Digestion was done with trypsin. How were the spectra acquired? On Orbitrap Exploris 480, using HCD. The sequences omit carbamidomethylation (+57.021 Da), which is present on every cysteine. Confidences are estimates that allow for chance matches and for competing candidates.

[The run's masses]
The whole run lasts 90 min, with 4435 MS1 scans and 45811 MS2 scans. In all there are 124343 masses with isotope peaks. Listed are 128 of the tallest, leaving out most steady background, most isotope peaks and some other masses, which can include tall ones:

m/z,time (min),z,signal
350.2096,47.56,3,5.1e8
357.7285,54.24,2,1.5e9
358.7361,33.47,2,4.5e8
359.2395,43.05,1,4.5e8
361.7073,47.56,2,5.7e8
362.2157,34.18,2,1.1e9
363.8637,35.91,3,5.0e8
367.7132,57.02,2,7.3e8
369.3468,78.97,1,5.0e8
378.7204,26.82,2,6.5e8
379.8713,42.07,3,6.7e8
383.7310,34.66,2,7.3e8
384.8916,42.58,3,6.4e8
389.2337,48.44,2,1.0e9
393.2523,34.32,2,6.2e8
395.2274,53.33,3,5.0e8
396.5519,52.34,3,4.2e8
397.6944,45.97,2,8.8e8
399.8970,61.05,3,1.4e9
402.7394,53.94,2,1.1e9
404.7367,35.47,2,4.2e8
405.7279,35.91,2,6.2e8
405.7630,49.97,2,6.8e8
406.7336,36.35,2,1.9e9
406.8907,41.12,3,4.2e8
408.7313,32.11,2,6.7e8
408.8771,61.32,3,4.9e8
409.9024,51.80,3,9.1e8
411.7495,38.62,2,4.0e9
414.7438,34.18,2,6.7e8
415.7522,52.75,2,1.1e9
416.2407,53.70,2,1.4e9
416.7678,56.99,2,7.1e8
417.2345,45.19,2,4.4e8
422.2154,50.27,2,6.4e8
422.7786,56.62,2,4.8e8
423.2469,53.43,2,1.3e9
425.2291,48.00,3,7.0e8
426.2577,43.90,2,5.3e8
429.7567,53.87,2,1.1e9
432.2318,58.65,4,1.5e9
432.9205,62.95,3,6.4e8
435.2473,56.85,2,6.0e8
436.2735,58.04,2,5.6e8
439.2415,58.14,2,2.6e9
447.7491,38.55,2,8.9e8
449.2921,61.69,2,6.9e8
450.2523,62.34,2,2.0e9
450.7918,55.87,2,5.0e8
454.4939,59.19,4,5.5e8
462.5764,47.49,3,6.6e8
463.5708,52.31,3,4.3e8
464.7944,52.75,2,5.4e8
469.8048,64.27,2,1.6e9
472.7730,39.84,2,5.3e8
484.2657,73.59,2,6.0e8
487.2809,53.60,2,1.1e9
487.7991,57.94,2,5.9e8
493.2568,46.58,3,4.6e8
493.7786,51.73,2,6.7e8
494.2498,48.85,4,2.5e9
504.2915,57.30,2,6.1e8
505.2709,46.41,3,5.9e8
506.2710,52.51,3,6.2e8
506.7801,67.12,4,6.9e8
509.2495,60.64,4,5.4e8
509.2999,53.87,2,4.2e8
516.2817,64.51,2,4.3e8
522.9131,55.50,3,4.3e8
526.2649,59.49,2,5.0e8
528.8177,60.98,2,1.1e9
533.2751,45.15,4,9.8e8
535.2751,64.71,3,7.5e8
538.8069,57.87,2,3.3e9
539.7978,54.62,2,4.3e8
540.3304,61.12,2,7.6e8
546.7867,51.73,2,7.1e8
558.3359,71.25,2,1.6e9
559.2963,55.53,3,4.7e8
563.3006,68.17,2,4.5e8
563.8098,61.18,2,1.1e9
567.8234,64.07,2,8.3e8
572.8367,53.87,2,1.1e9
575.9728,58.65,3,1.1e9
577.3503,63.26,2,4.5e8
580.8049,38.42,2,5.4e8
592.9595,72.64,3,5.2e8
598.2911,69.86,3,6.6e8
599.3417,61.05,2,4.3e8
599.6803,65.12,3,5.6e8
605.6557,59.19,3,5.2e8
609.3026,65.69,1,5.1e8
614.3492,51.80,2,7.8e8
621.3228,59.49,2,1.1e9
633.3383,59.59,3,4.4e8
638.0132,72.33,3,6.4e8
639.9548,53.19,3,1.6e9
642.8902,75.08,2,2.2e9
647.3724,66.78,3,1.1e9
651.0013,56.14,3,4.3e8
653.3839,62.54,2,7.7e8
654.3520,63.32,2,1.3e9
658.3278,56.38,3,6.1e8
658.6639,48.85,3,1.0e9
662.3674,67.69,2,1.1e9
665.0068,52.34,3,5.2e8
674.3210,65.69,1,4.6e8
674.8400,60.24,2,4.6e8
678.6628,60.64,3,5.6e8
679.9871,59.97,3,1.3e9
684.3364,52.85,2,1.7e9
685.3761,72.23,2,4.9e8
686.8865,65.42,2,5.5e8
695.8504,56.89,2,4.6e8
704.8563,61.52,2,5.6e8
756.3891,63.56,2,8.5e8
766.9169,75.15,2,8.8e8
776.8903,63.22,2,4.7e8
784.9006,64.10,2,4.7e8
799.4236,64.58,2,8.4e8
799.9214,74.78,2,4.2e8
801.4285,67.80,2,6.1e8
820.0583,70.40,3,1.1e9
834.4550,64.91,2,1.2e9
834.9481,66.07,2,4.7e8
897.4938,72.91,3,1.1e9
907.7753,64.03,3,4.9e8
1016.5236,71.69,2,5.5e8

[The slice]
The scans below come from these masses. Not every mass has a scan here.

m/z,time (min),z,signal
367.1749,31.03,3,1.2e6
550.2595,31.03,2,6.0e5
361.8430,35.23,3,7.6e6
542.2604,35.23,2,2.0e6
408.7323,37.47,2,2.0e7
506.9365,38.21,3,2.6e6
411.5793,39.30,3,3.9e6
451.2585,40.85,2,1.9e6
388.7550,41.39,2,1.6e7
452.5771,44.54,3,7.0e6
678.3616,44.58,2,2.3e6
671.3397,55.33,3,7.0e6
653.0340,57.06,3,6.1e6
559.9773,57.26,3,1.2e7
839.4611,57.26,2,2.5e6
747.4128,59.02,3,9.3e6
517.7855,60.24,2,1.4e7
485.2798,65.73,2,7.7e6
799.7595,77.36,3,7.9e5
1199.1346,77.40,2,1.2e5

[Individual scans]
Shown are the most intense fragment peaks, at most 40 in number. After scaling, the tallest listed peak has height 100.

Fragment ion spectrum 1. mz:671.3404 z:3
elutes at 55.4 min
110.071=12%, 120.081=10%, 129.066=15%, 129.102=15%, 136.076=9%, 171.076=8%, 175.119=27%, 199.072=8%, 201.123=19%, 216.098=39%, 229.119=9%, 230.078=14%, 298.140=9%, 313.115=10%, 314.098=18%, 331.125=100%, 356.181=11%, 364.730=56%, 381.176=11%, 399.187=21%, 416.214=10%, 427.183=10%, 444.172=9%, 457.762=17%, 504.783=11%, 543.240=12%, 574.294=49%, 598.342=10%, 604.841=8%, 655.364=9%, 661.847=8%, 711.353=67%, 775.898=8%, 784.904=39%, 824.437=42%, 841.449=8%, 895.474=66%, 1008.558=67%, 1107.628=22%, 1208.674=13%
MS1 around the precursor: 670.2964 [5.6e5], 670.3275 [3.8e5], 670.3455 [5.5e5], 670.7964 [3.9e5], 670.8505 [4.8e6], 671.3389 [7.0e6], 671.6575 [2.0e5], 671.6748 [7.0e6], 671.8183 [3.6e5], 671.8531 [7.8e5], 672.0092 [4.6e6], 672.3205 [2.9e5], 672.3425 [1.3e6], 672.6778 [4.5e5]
Match: TNDIGSDTTVLALHGGGVER, confident
Fragment assignments:
- immonium H, 110.071
- y1, 175.119
- b2-17, 199.072
- int TV, 201.123
- b2, 216.098
- int DI, 229.119
- int ND, 230.078
- b3-18, 313.115
- b3-17, 314.098
- b3, 331.125
- y7^2, 356.181
- b4-17, 427.183
- y10^2, 504.783
- y6, 574.294
- y12^2, 604.841
- y13^2, 655.364
- y7, 711.353
- y16-18^2, 775.898
- y16^2, 784.904
- y8, 824.437
- y17^2, 841.449
- y9, 895.474
- y10, 1008.558
- y11, 1107.628
- y12, 1208.674

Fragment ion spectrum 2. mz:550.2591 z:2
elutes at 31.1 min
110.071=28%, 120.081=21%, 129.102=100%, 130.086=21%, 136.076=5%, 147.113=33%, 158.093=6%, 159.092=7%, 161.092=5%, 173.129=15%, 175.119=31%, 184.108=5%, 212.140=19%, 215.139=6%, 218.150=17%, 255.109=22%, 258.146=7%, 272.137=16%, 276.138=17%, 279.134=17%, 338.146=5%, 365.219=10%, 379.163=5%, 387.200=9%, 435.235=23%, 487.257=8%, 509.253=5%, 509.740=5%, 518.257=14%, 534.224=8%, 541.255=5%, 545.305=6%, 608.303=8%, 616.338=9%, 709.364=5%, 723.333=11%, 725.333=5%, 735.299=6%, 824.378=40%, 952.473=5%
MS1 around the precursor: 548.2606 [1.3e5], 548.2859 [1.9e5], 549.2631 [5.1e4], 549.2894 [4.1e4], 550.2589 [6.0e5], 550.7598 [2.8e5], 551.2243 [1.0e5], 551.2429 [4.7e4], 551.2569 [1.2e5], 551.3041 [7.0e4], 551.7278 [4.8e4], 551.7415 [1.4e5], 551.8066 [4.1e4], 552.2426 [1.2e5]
Match: M[Oxidation]KTDQDFAK, confident
Fragment assignments:
- immonium F, 120.081
- y1-18, 129.102
- y1-17, 130.086
- y1, 147.113
- b2-64, 212.140
- y2, 218.150
- b2, 276.138
- y3, 365.219
- p-64^2, 518.257
- p-18^2, 541.255
- y5, 608.303
- y6, 723.333
- b6, 735.299
- y7, 824.378
- y8, 952.473

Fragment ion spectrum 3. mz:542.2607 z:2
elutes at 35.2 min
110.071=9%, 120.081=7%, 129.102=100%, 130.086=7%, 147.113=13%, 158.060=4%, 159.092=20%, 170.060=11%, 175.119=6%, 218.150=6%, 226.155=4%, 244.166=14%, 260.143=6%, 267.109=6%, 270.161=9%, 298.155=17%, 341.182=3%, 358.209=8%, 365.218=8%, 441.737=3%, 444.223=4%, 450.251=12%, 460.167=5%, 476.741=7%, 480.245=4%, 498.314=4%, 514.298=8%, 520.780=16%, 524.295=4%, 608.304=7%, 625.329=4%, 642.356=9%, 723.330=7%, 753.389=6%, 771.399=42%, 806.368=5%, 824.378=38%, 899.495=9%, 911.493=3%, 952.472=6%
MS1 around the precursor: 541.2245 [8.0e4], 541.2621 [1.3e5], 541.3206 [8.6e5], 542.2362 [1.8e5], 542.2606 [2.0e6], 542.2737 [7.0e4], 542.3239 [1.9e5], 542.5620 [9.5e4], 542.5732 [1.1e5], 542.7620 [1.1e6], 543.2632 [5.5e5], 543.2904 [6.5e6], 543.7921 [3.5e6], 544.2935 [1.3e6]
Against scan 2, the neutral mass is about 16.00 Da lighter. Shared peaks include scan 2's y1, y2, y3, y5, y6, y7 and y8. Moved by the same mass: scan 2's b2 to 260.143.
Match: MKTDQDFAK, confident
Fragment assignments:
- immonium F, 120.081
- y1-18, 129.102
- y1-17, 130.086
- y1, 147.113
- y2, 218.150
- b2, 260.143
- y3, 365.218
- int TDQD, 460.167
- y8^2, 476.741
- y4, 480.245
- y5, 608.304
- y6, 723.330
- y7-18, 806.368
- y7, 824.378
- y8, 952.472

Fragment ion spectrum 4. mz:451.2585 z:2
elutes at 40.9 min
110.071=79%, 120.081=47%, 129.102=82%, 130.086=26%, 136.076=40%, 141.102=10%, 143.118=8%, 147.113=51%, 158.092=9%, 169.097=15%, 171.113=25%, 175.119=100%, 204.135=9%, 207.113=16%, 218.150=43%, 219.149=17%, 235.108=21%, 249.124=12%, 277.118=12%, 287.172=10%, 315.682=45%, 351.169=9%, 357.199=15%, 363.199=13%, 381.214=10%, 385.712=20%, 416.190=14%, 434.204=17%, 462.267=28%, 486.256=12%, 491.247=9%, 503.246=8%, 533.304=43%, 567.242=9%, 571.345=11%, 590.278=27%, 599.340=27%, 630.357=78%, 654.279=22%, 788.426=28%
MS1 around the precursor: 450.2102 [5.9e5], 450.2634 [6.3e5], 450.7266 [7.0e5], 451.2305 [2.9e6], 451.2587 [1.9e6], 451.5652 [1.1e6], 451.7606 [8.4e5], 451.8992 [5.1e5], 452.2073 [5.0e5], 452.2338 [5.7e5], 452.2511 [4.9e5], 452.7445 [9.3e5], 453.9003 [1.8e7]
Match: IGTPAVTSR, confident
Fragment assignments:
- a2, 143.118
- y1-17, 158.092
- b2, 171.113
- y1, 175.119
- y6^2, 315.682
- y7-18^2, 357.199
- y3, 363.199
- y8-18^2, 385.712
- y4, 462.267
- y5, 533.304
- y6, 630.357
- y8, 788.426
Another precursor seems to contribute: KVEELVSSEM[Oxidation]GK [z=3] - y1 147.113, y2 204.135, y3 351.169, b4 486.256, y5 567.242, b5 599.340, y6 654.279

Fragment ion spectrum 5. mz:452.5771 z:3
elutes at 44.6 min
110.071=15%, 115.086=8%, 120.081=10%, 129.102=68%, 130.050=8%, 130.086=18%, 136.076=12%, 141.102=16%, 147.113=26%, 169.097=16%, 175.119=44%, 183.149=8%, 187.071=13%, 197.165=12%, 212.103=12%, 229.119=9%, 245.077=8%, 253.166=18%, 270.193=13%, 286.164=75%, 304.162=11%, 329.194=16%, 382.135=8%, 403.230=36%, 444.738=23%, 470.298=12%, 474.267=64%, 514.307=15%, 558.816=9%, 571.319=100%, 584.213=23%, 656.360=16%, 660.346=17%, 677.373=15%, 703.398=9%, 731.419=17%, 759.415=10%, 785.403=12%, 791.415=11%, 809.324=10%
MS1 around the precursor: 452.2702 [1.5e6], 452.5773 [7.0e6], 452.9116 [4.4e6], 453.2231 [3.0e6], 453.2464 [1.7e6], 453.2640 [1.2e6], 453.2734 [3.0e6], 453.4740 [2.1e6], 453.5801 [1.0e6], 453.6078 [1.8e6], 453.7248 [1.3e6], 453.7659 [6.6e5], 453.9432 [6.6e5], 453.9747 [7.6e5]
Match: KILDEGEPAVER, confident
Fragment assignments:
- int PA-28, 141.102
- int PA, 169.097
- y1, 175.119
- int EG, 187.071
- int LD, 229.119
- int DE, 245.077
- y5^2, 286.164
- y2, 304.162
- y3, 403.230
- b4, 470.298
- y4, 474.267
- y5, 571.319
- b6, 656.360
- b7, 785.403

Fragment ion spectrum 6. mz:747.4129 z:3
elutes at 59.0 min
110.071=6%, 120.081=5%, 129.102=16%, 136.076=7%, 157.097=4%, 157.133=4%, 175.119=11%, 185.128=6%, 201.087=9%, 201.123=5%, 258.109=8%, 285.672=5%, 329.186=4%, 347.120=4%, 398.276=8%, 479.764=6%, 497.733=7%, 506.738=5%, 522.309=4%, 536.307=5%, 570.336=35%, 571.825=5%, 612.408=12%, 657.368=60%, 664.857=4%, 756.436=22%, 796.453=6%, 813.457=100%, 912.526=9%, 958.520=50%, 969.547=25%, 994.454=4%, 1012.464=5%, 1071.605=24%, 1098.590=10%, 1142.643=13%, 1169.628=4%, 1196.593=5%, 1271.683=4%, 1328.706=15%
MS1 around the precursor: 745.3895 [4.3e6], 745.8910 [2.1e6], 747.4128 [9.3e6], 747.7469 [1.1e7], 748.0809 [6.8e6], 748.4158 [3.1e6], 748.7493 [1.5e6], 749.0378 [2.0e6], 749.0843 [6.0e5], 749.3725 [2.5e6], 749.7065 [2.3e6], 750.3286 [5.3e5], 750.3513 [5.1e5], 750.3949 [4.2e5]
Match: KGIVTISSGDIAEGVGVSPAQVR, confident
Fragment assignments:
- int GV-28, 129.102
- int GV, 157.097
- int IA-28, 157.133
- y1, 175.119
- int IA, 185.128
- int AE, 201.087
- int VT, 201.123
- int AEG, 258.109
- y5^2, 285.672
- y6^2, 329.186
- int SSGD, 347.120
- b4, 398.276
- b10^2, 479.764
- b11^2, 536.307
- y5, 570.336
- b12^2, 571.825
- b6, 612.408
- y6, 657.368
- b14^2, 664.857
- y7, 756.436
- y8, 813.457
- y9, 912.526
- b10, 958.520
- y10, 969.547
- b11, 1071.605
- y11, 1098.590
- b12, 1142.643
- y12, 1169.628
- b13, 1271.683
- b14, 1328.706

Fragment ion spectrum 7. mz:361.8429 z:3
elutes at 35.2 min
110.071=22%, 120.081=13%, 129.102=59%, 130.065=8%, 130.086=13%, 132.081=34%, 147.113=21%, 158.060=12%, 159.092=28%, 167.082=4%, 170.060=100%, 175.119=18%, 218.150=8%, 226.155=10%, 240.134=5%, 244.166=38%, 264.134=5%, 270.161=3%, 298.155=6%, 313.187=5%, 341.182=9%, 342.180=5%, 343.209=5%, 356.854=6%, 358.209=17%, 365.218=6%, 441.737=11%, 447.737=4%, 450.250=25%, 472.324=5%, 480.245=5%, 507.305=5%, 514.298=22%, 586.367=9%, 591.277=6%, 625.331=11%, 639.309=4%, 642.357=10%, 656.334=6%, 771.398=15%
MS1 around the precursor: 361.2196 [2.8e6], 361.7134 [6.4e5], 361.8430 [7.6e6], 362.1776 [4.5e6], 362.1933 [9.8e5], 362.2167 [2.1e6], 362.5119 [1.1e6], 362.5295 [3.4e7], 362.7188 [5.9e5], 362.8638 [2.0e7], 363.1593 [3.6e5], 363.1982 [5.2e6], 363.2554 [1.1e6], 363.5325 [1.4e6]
Same neutral mass as scan 3, in a different charge state and at about the same time. The peaks in common include that scan's y1, y2, y3 and y4.
Match: MKTDQDFAK, probable
Fragment assignments:
- immonium F, 120.081
- y1-18, 129.102
- y1-17, 130.086
- y1, 147.113
- y2, 218.150
- y3, 365.218
- y4, 480.245
- y5-17, 591.277
Another precursor seems to contribute: WKEQGVNPK [z=3] - y2 244.166, y3 358.209, y5 514.298, y6 642.357, y7 771.398

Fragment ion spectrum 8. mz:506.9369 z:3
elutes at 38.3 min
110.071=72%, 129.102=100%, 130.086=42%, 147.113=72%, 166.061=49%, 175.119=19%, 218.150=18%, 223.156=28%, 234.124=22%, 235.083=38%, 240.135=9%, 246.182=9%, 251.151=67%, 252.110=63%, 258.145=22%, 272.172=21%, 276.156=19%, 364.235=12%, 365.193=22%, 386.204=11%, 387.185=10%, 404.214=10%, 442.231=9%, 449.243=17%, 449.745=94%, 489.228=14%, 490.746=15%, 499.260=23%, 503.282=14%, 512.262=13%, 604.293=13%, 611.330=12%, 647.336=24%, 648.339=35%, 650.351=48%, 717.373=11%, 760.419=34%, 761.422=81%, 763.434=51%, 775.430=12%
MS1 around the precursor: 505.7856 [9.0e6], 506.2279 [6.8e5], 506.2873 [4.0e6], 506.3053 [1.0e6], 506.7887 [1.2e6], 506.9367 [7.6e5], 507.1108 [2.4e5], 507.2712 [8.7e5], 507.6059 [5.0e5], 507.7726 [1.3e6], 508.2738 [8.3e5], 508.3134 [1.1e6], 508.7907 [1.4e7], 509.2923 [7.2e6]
Match: IKNECVTEIERK, possible
Fragment assignments:
- y1-18, 129.102
- y1-17, 130.086
- y1, 147.113
- y6, 775.430
Another precursor seems to contribute: NHIFVQEK [z=2] - b2 252.110, y2 276.156, b3 365.193, y3 404.214, y4 503.282, b4 512.262, b5 611.330, y5 650.351, y6 763.434

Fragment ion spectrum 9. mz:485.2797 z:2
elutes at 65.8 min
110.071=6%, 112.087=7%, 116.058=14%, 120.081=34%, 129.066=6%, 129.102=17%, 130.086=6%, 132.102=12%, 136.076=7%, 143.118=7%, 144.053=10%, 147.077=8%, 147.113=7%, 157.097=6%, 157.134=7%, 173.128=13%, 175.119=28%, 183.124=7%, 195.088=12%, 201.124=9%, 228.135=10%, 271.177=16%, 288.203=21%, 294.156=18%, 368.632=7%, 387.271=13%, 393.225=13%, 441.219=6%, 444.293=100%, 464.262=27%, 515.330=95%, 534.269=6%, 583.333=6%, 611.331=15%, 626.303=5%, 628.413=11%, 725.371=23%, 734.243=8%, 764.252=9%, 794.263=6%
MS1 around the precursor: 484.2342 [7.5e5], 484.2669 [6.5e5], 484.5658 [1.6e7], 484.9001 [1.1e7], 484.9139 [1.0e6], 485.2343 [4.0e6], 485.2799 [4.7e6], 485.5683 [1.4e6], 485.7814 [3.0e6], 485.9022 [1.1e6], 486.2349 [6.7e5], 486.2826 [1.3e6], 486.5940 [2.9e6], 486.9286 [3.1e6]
Match: GHVVAFNIL, confident
Fragment assignments:
- immonium H, 110.071
- immonium F, 120.081
- y1, 132.102
- b2, 195.088
- b3, 294.156
- b4, 393.225
- b5, 464.262
- a6, 583.333
- b6, 611.331
- b7, 725.371

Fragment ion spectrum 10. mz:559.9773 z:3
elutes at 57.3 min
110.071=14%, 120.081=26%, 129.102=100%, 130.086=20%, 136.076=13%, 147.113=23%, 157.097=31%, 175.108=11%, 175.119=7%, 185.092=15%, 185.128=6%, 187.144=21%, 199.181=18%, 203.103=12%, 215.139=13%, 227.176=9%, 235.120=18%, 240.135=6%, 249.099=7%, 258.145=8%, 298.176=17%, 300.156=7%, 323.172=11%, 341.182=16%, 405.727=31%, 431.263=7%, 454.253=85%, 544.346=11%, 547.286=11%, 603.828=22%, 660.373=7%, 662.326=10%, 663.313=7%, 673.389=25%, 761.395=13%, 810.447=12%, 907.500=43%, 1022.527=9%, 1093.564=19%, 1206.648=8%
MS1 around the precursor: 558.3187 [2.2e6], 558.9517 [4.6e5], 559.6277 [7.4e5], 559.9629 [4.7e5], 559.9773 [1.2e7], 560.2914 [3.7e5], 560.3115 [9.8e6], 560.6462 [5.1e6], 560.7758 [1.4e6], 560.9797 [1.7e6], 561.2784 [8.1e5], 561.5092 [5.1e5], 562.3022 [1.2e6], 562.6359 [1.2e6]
Match: GVTTIIADPHEIANVK, confident
Fragment assignments:
- immonium H, 110.071
- a2, 129.102
- y1-17, 130.086
- y1, 147.113
- b2, 157.097
- int TT-28, 175.108
- int TT-18, 185.092
- int IA, 185.128
- int TI-28, 187.144
- int II-28, 199.181
- int TT, 203.103
- int TI, 215.139
- int II, 227.176
- int PH, 235.120
- b3-18, 240.135
- b3, 258.145
- int IAD, 300.156
- b4-18, 341.182
- y7^2, 405.727
- y4, 431.263
- y8^2, 454.253
- y5, 544.346
- y10^2, 547.286
- y11^2, 603.828
- y12^2, 660.373
- int PHEIAN, 662.326
- y6, 673.389
- y7, 810.447
- y8, 907.500
- y9, 1022.527
- y10, 1093.564
- y11, 1206.648

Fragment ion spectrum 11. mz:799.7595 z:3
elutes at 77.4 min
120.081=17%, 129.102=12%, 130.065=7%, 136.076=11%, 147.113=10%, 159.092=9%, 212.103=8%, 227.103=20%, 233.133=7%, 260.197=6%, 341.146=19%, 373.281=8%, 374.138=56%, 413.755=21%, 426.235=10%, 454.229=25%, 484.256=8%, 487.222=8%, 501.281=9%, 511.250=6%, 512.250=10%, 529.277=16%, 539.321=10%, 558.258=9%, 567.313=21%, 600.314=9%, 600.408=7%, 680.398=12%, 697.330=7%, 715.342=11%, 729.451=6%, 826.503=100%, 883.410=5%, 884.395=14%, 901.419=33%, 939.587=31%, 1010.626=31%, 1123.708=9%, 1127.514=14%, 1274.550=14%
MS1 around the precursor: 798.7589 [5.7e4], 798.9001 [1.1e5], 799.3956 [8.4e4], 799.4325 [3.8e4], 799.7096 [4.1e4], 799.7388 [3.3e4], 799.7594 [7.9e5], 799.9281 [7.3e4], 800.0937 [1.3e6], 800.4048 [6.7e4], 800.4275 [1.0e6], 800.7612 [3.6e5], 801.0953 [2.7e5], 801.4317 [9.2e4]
Match: FGPNIADWPEM[Oxidation]IALPENILLK, confident
Fragment assignments:
- immonium F, 120.081
- y1-18, 129.102
- y1, 147.113
- immonium W, 159.092
- int PN, 212.103
- int PE, 227.103
- y2, 260.197
- int PEN, 341.146
- y3, 373.281
- int PEM[Oxidation], 374.138
- y7^2, 413.755
- int LPEN, 454.229
- int PEM[Oxidation]I, 487.222
- a5, 501.281
- int PNIAD, 511.250
- b5-17, 512.250
- b5, 529.277
- int PEM[Oxidation]IA, 558.258
- int PENIL, 567.313
- b6, 600.314
- y5, 600.408
- int PENILL, 680.398
- b7-18, 697.330
- b7, 715.342
- y6, 729.451
- y7, 826.503
- b8-18, 883.410
- b8-17, 884.395
- b8, 901.419
- y8, 939.587
- y9, 1010.626
- y10, 1123.708
- b10, 1127.514
- b11, 1274.550

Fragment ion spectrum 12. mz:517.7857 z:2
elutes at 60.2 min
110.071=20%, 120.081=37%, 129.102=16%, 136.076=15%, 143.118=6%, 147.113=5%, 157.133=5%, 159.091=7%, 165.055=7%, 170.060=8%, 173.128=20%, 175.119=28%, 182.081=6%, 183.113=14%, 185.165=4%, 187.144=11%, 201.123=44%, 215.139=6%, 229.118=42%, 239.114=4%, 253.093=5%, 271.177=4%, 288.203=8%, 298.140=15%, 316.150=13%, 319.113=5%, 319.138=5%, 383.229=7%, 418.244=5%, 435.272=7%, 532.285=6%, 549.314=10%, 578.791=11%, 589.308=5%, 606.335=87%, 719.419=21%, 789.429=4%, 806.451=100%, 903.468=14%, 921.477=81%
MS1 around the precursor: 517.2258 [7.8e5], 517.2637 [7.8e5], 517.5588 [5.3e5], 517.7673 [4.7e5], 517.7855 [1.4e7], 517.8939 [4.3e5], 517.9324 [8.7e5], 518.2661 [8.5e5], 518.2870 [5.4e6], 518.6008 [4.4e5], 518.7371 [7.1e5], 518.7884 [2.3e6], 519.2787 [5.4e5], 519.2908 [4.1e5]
Match: IDSLGNFIR, confident
Fragment assignments:
- immonium F, 120.081
- y1, 175.119
- a2, 201.123
- b2, 229.118
- y2-17, 271.177
- y2, 288.203
- b3-18, 298.140
- b3, 316.150
- int GNF, 319.138
- y3-17, 418.244
- y3, 435.272
- y4-17, 532.285
- y4, 549.314
- y5-17, 589.308
- y5, 606.335
- y6, 719.419
- y7-17, 789.429
- y7, 806.451
- y8-18, 903.468
- y8, 921.477

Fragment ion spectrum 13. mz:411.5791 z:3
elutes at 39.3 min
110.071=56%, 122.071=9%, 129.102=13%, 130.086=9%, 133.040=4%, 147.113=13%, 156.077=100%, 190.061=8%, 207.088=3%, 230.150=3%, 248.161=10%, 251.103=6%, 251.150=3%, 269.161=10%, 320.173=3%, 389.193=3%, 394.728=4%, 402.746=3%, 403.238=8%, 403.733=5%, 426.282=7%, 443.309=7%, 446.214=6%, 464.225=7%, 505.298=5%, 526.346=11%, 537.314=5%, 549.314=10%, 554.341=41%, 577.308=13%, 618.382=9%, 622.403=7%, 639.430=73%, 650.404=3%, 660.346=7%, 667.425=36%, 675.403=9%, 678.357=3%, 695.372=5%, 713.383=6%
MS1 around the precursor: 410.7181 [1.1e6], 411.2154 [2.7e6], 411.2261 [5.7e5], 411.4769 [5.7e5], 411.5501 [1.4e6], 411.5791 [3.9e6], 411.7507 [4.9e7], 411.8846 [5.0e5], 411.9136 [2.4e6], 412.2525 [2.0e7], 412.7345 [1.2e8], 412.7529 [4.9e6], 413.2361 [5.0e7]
Match: RGIPHQVLNAK, possible
Fragment assignments:
- immonium H, 110.071
- y1-18, 129.102
- y1-17, 130.086
- y1, 147.113
- b7^2, 394.728

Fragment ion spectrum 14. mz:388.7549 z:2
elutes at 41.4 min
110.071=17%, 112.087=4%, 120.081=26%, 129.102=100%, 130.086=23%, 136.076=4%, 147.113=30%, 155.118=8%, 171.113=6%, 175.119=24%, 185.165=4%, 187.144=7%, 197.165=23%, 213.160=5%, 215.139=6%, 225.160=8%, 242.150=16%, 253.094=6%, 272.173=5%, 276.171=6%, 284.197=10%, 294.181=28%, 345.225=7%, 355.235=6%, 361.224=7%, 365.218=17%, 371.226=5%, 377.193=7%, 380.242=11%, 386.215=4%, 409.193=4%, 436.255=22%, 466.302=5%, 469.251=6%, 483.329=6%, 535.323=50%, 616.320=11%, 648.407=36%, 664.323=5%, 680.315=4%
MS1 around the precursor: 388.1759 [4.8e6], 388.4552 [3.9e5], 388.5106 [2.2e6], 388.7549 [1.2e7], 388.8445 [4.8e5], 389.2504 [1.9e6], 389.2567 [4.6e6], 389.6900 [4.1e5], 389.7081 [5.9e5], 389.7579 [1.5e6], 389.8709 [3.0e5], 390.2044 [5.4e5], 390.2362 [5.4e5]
Match: KIVAAFK, confident
Fragment assignments:
- immonium F, 120.081
- y1-18, 129.102
- y1-17, 130.086
- y1, 147.113
- int VA, 171.113
- int IV-28, 185.165
- int IV, 213.160
- b2-17, 225.160
- int VAA, 242.150
- y2-18, 276.171
- int IVA, 284.197
- y2, 294.181
- int IVAA, 355.235
- y3, 365.218
- p-17^2, 380.242
- y4, 436.255
- b5-17, 466.302
- b5, 483.329
- y5, 535.323
- y6, 648.407

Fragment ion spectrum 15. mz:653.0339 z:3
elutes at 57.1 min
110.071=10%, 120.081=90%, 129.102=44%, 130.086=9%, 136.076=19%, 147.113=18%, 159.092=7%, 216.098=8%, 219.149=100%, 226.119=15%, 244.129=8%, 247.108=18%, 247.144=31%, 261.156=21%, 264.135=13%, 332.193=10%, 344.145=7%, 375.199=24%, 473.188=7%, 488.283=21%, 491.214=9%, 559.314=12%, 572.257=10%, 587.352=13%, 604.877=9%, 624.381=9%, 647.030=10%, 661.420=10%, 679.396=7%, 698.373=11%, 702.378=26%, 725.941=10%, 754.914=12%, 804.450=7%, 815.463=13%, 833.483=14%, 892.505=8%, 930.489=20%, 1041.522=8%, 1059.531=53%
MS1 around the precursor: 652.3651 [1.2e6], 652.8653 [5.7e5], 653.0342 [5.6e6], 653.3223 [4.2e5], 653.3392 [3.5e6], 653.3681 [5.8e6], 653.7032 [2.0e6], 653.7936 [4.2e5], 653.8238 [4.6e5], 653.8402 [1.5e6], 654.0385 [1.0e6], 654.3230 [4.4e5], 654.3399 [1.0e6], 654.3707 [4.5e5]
Match: QYSQELANRPILIVANK, probable
Fragment assignments:
- y1-18, 129.102
- y1-17, 130.086
- immonium Y, 136.076
- y1, 147.113
- y2-17, 244.129
- y2, 261.156
- a2, 264.135
- y3, 332.193
- y11^2, 604.877
- p-18^3, 647.030
- y12^2, 661.420
- b12-18^2, 698.373
- y13^2, 725.941
- b13-18^2, 754.914
- b14-18^2, 804.450
- y15^2, 833.483
Another precursor seems to contribute: FVEDIDVINNK [z=2] - b2 247.144, y3 375.199, y4 488.283, b4 491.214, y5 587.352, y6 702.378, y7 815.463, y8 930.489, y9 1059.531

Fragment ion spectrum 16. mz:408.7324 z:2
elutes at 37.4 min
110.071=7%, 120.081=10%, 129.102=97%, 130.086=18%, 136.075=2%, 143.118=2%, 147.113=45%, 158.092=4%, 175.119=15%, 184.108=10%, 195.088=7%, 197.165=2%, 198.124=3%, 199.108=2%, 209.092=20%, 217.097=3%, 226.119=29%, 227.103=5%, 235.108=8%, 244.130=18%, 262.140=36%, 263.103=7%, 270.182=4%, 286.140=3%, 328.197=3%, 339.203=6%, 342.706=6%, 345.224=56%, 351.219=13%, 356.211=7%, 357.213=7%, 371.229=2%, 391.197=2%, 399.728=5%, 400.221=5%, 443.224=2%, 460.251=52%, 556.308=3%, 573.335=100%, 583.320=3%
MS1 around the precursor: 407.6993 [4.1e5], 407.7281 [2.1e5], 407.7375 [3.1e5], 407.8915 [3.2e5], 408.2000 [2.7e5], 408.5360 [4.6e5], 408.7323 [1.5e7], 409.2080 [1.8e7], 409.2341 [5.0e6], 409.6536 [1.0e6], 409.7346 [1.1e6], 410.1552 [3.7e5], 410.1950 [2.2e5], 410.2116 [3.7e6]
Match: DKLDGIR, confident
Fragment assignments:
- y1-17, 158.092
- y1, 175.119
- b2-18, 226.119
- b2-17, 227.103
- b2, 244.130
- int LDG, 286.140
- y3-17, 328.197
- b3-18, 339.203
- y6-17^2, 342.706
- y3, 345.224
- y6^2, 351.219
- b3, 357.213
- p-18^2, 399.728
- p-17^2, 400.221
- y4-17, 443.224
- y4, 460.251
- y5-17, 556.308
- y5, 573.335

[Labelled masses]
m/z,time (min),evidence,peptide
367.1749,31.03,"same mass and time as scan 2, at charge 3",M[Oxidation]KTDQDFAK
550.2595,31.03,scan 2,M[Oxidation]KTDQDFAK
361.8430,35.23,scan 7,MKTDQDFAK
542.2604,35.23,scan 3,MKTDQDFAK
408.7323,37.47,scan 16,DKLDGIR
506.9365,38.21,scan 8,IKNECVTEIERK (uncertain)
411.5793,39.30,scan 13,RGIPHQVLNAK (uncertain)
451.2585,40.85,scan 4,IGTPAVTSR
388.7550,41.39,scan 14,KIVAAFK
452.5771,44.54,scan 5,KILDEGEPAVER
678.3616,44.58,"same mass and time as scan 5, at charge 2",KILDEGEPAVER
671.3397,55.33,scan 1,TNDIGSDTTVLALHGGGVER
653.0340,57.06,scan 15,QYSQELANRPILIVANK
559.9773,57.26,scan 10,GVTTIIADPHEIANVK
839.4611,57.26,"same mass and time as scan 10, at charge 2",GVTTIIADPHEIANVK
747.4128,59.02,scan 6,KGIVTISSGDIAEGVGVSPAQVR
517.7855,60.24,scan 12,IDSLGNFIR
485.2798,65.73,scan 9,GHVVAFNIL
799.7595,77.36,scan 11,FGPNIADWPEM[Oxidation]IALPENILLK
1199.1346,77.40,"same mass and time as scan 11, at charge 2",FGPNIADWPEM[Oxidation]IALPENILLK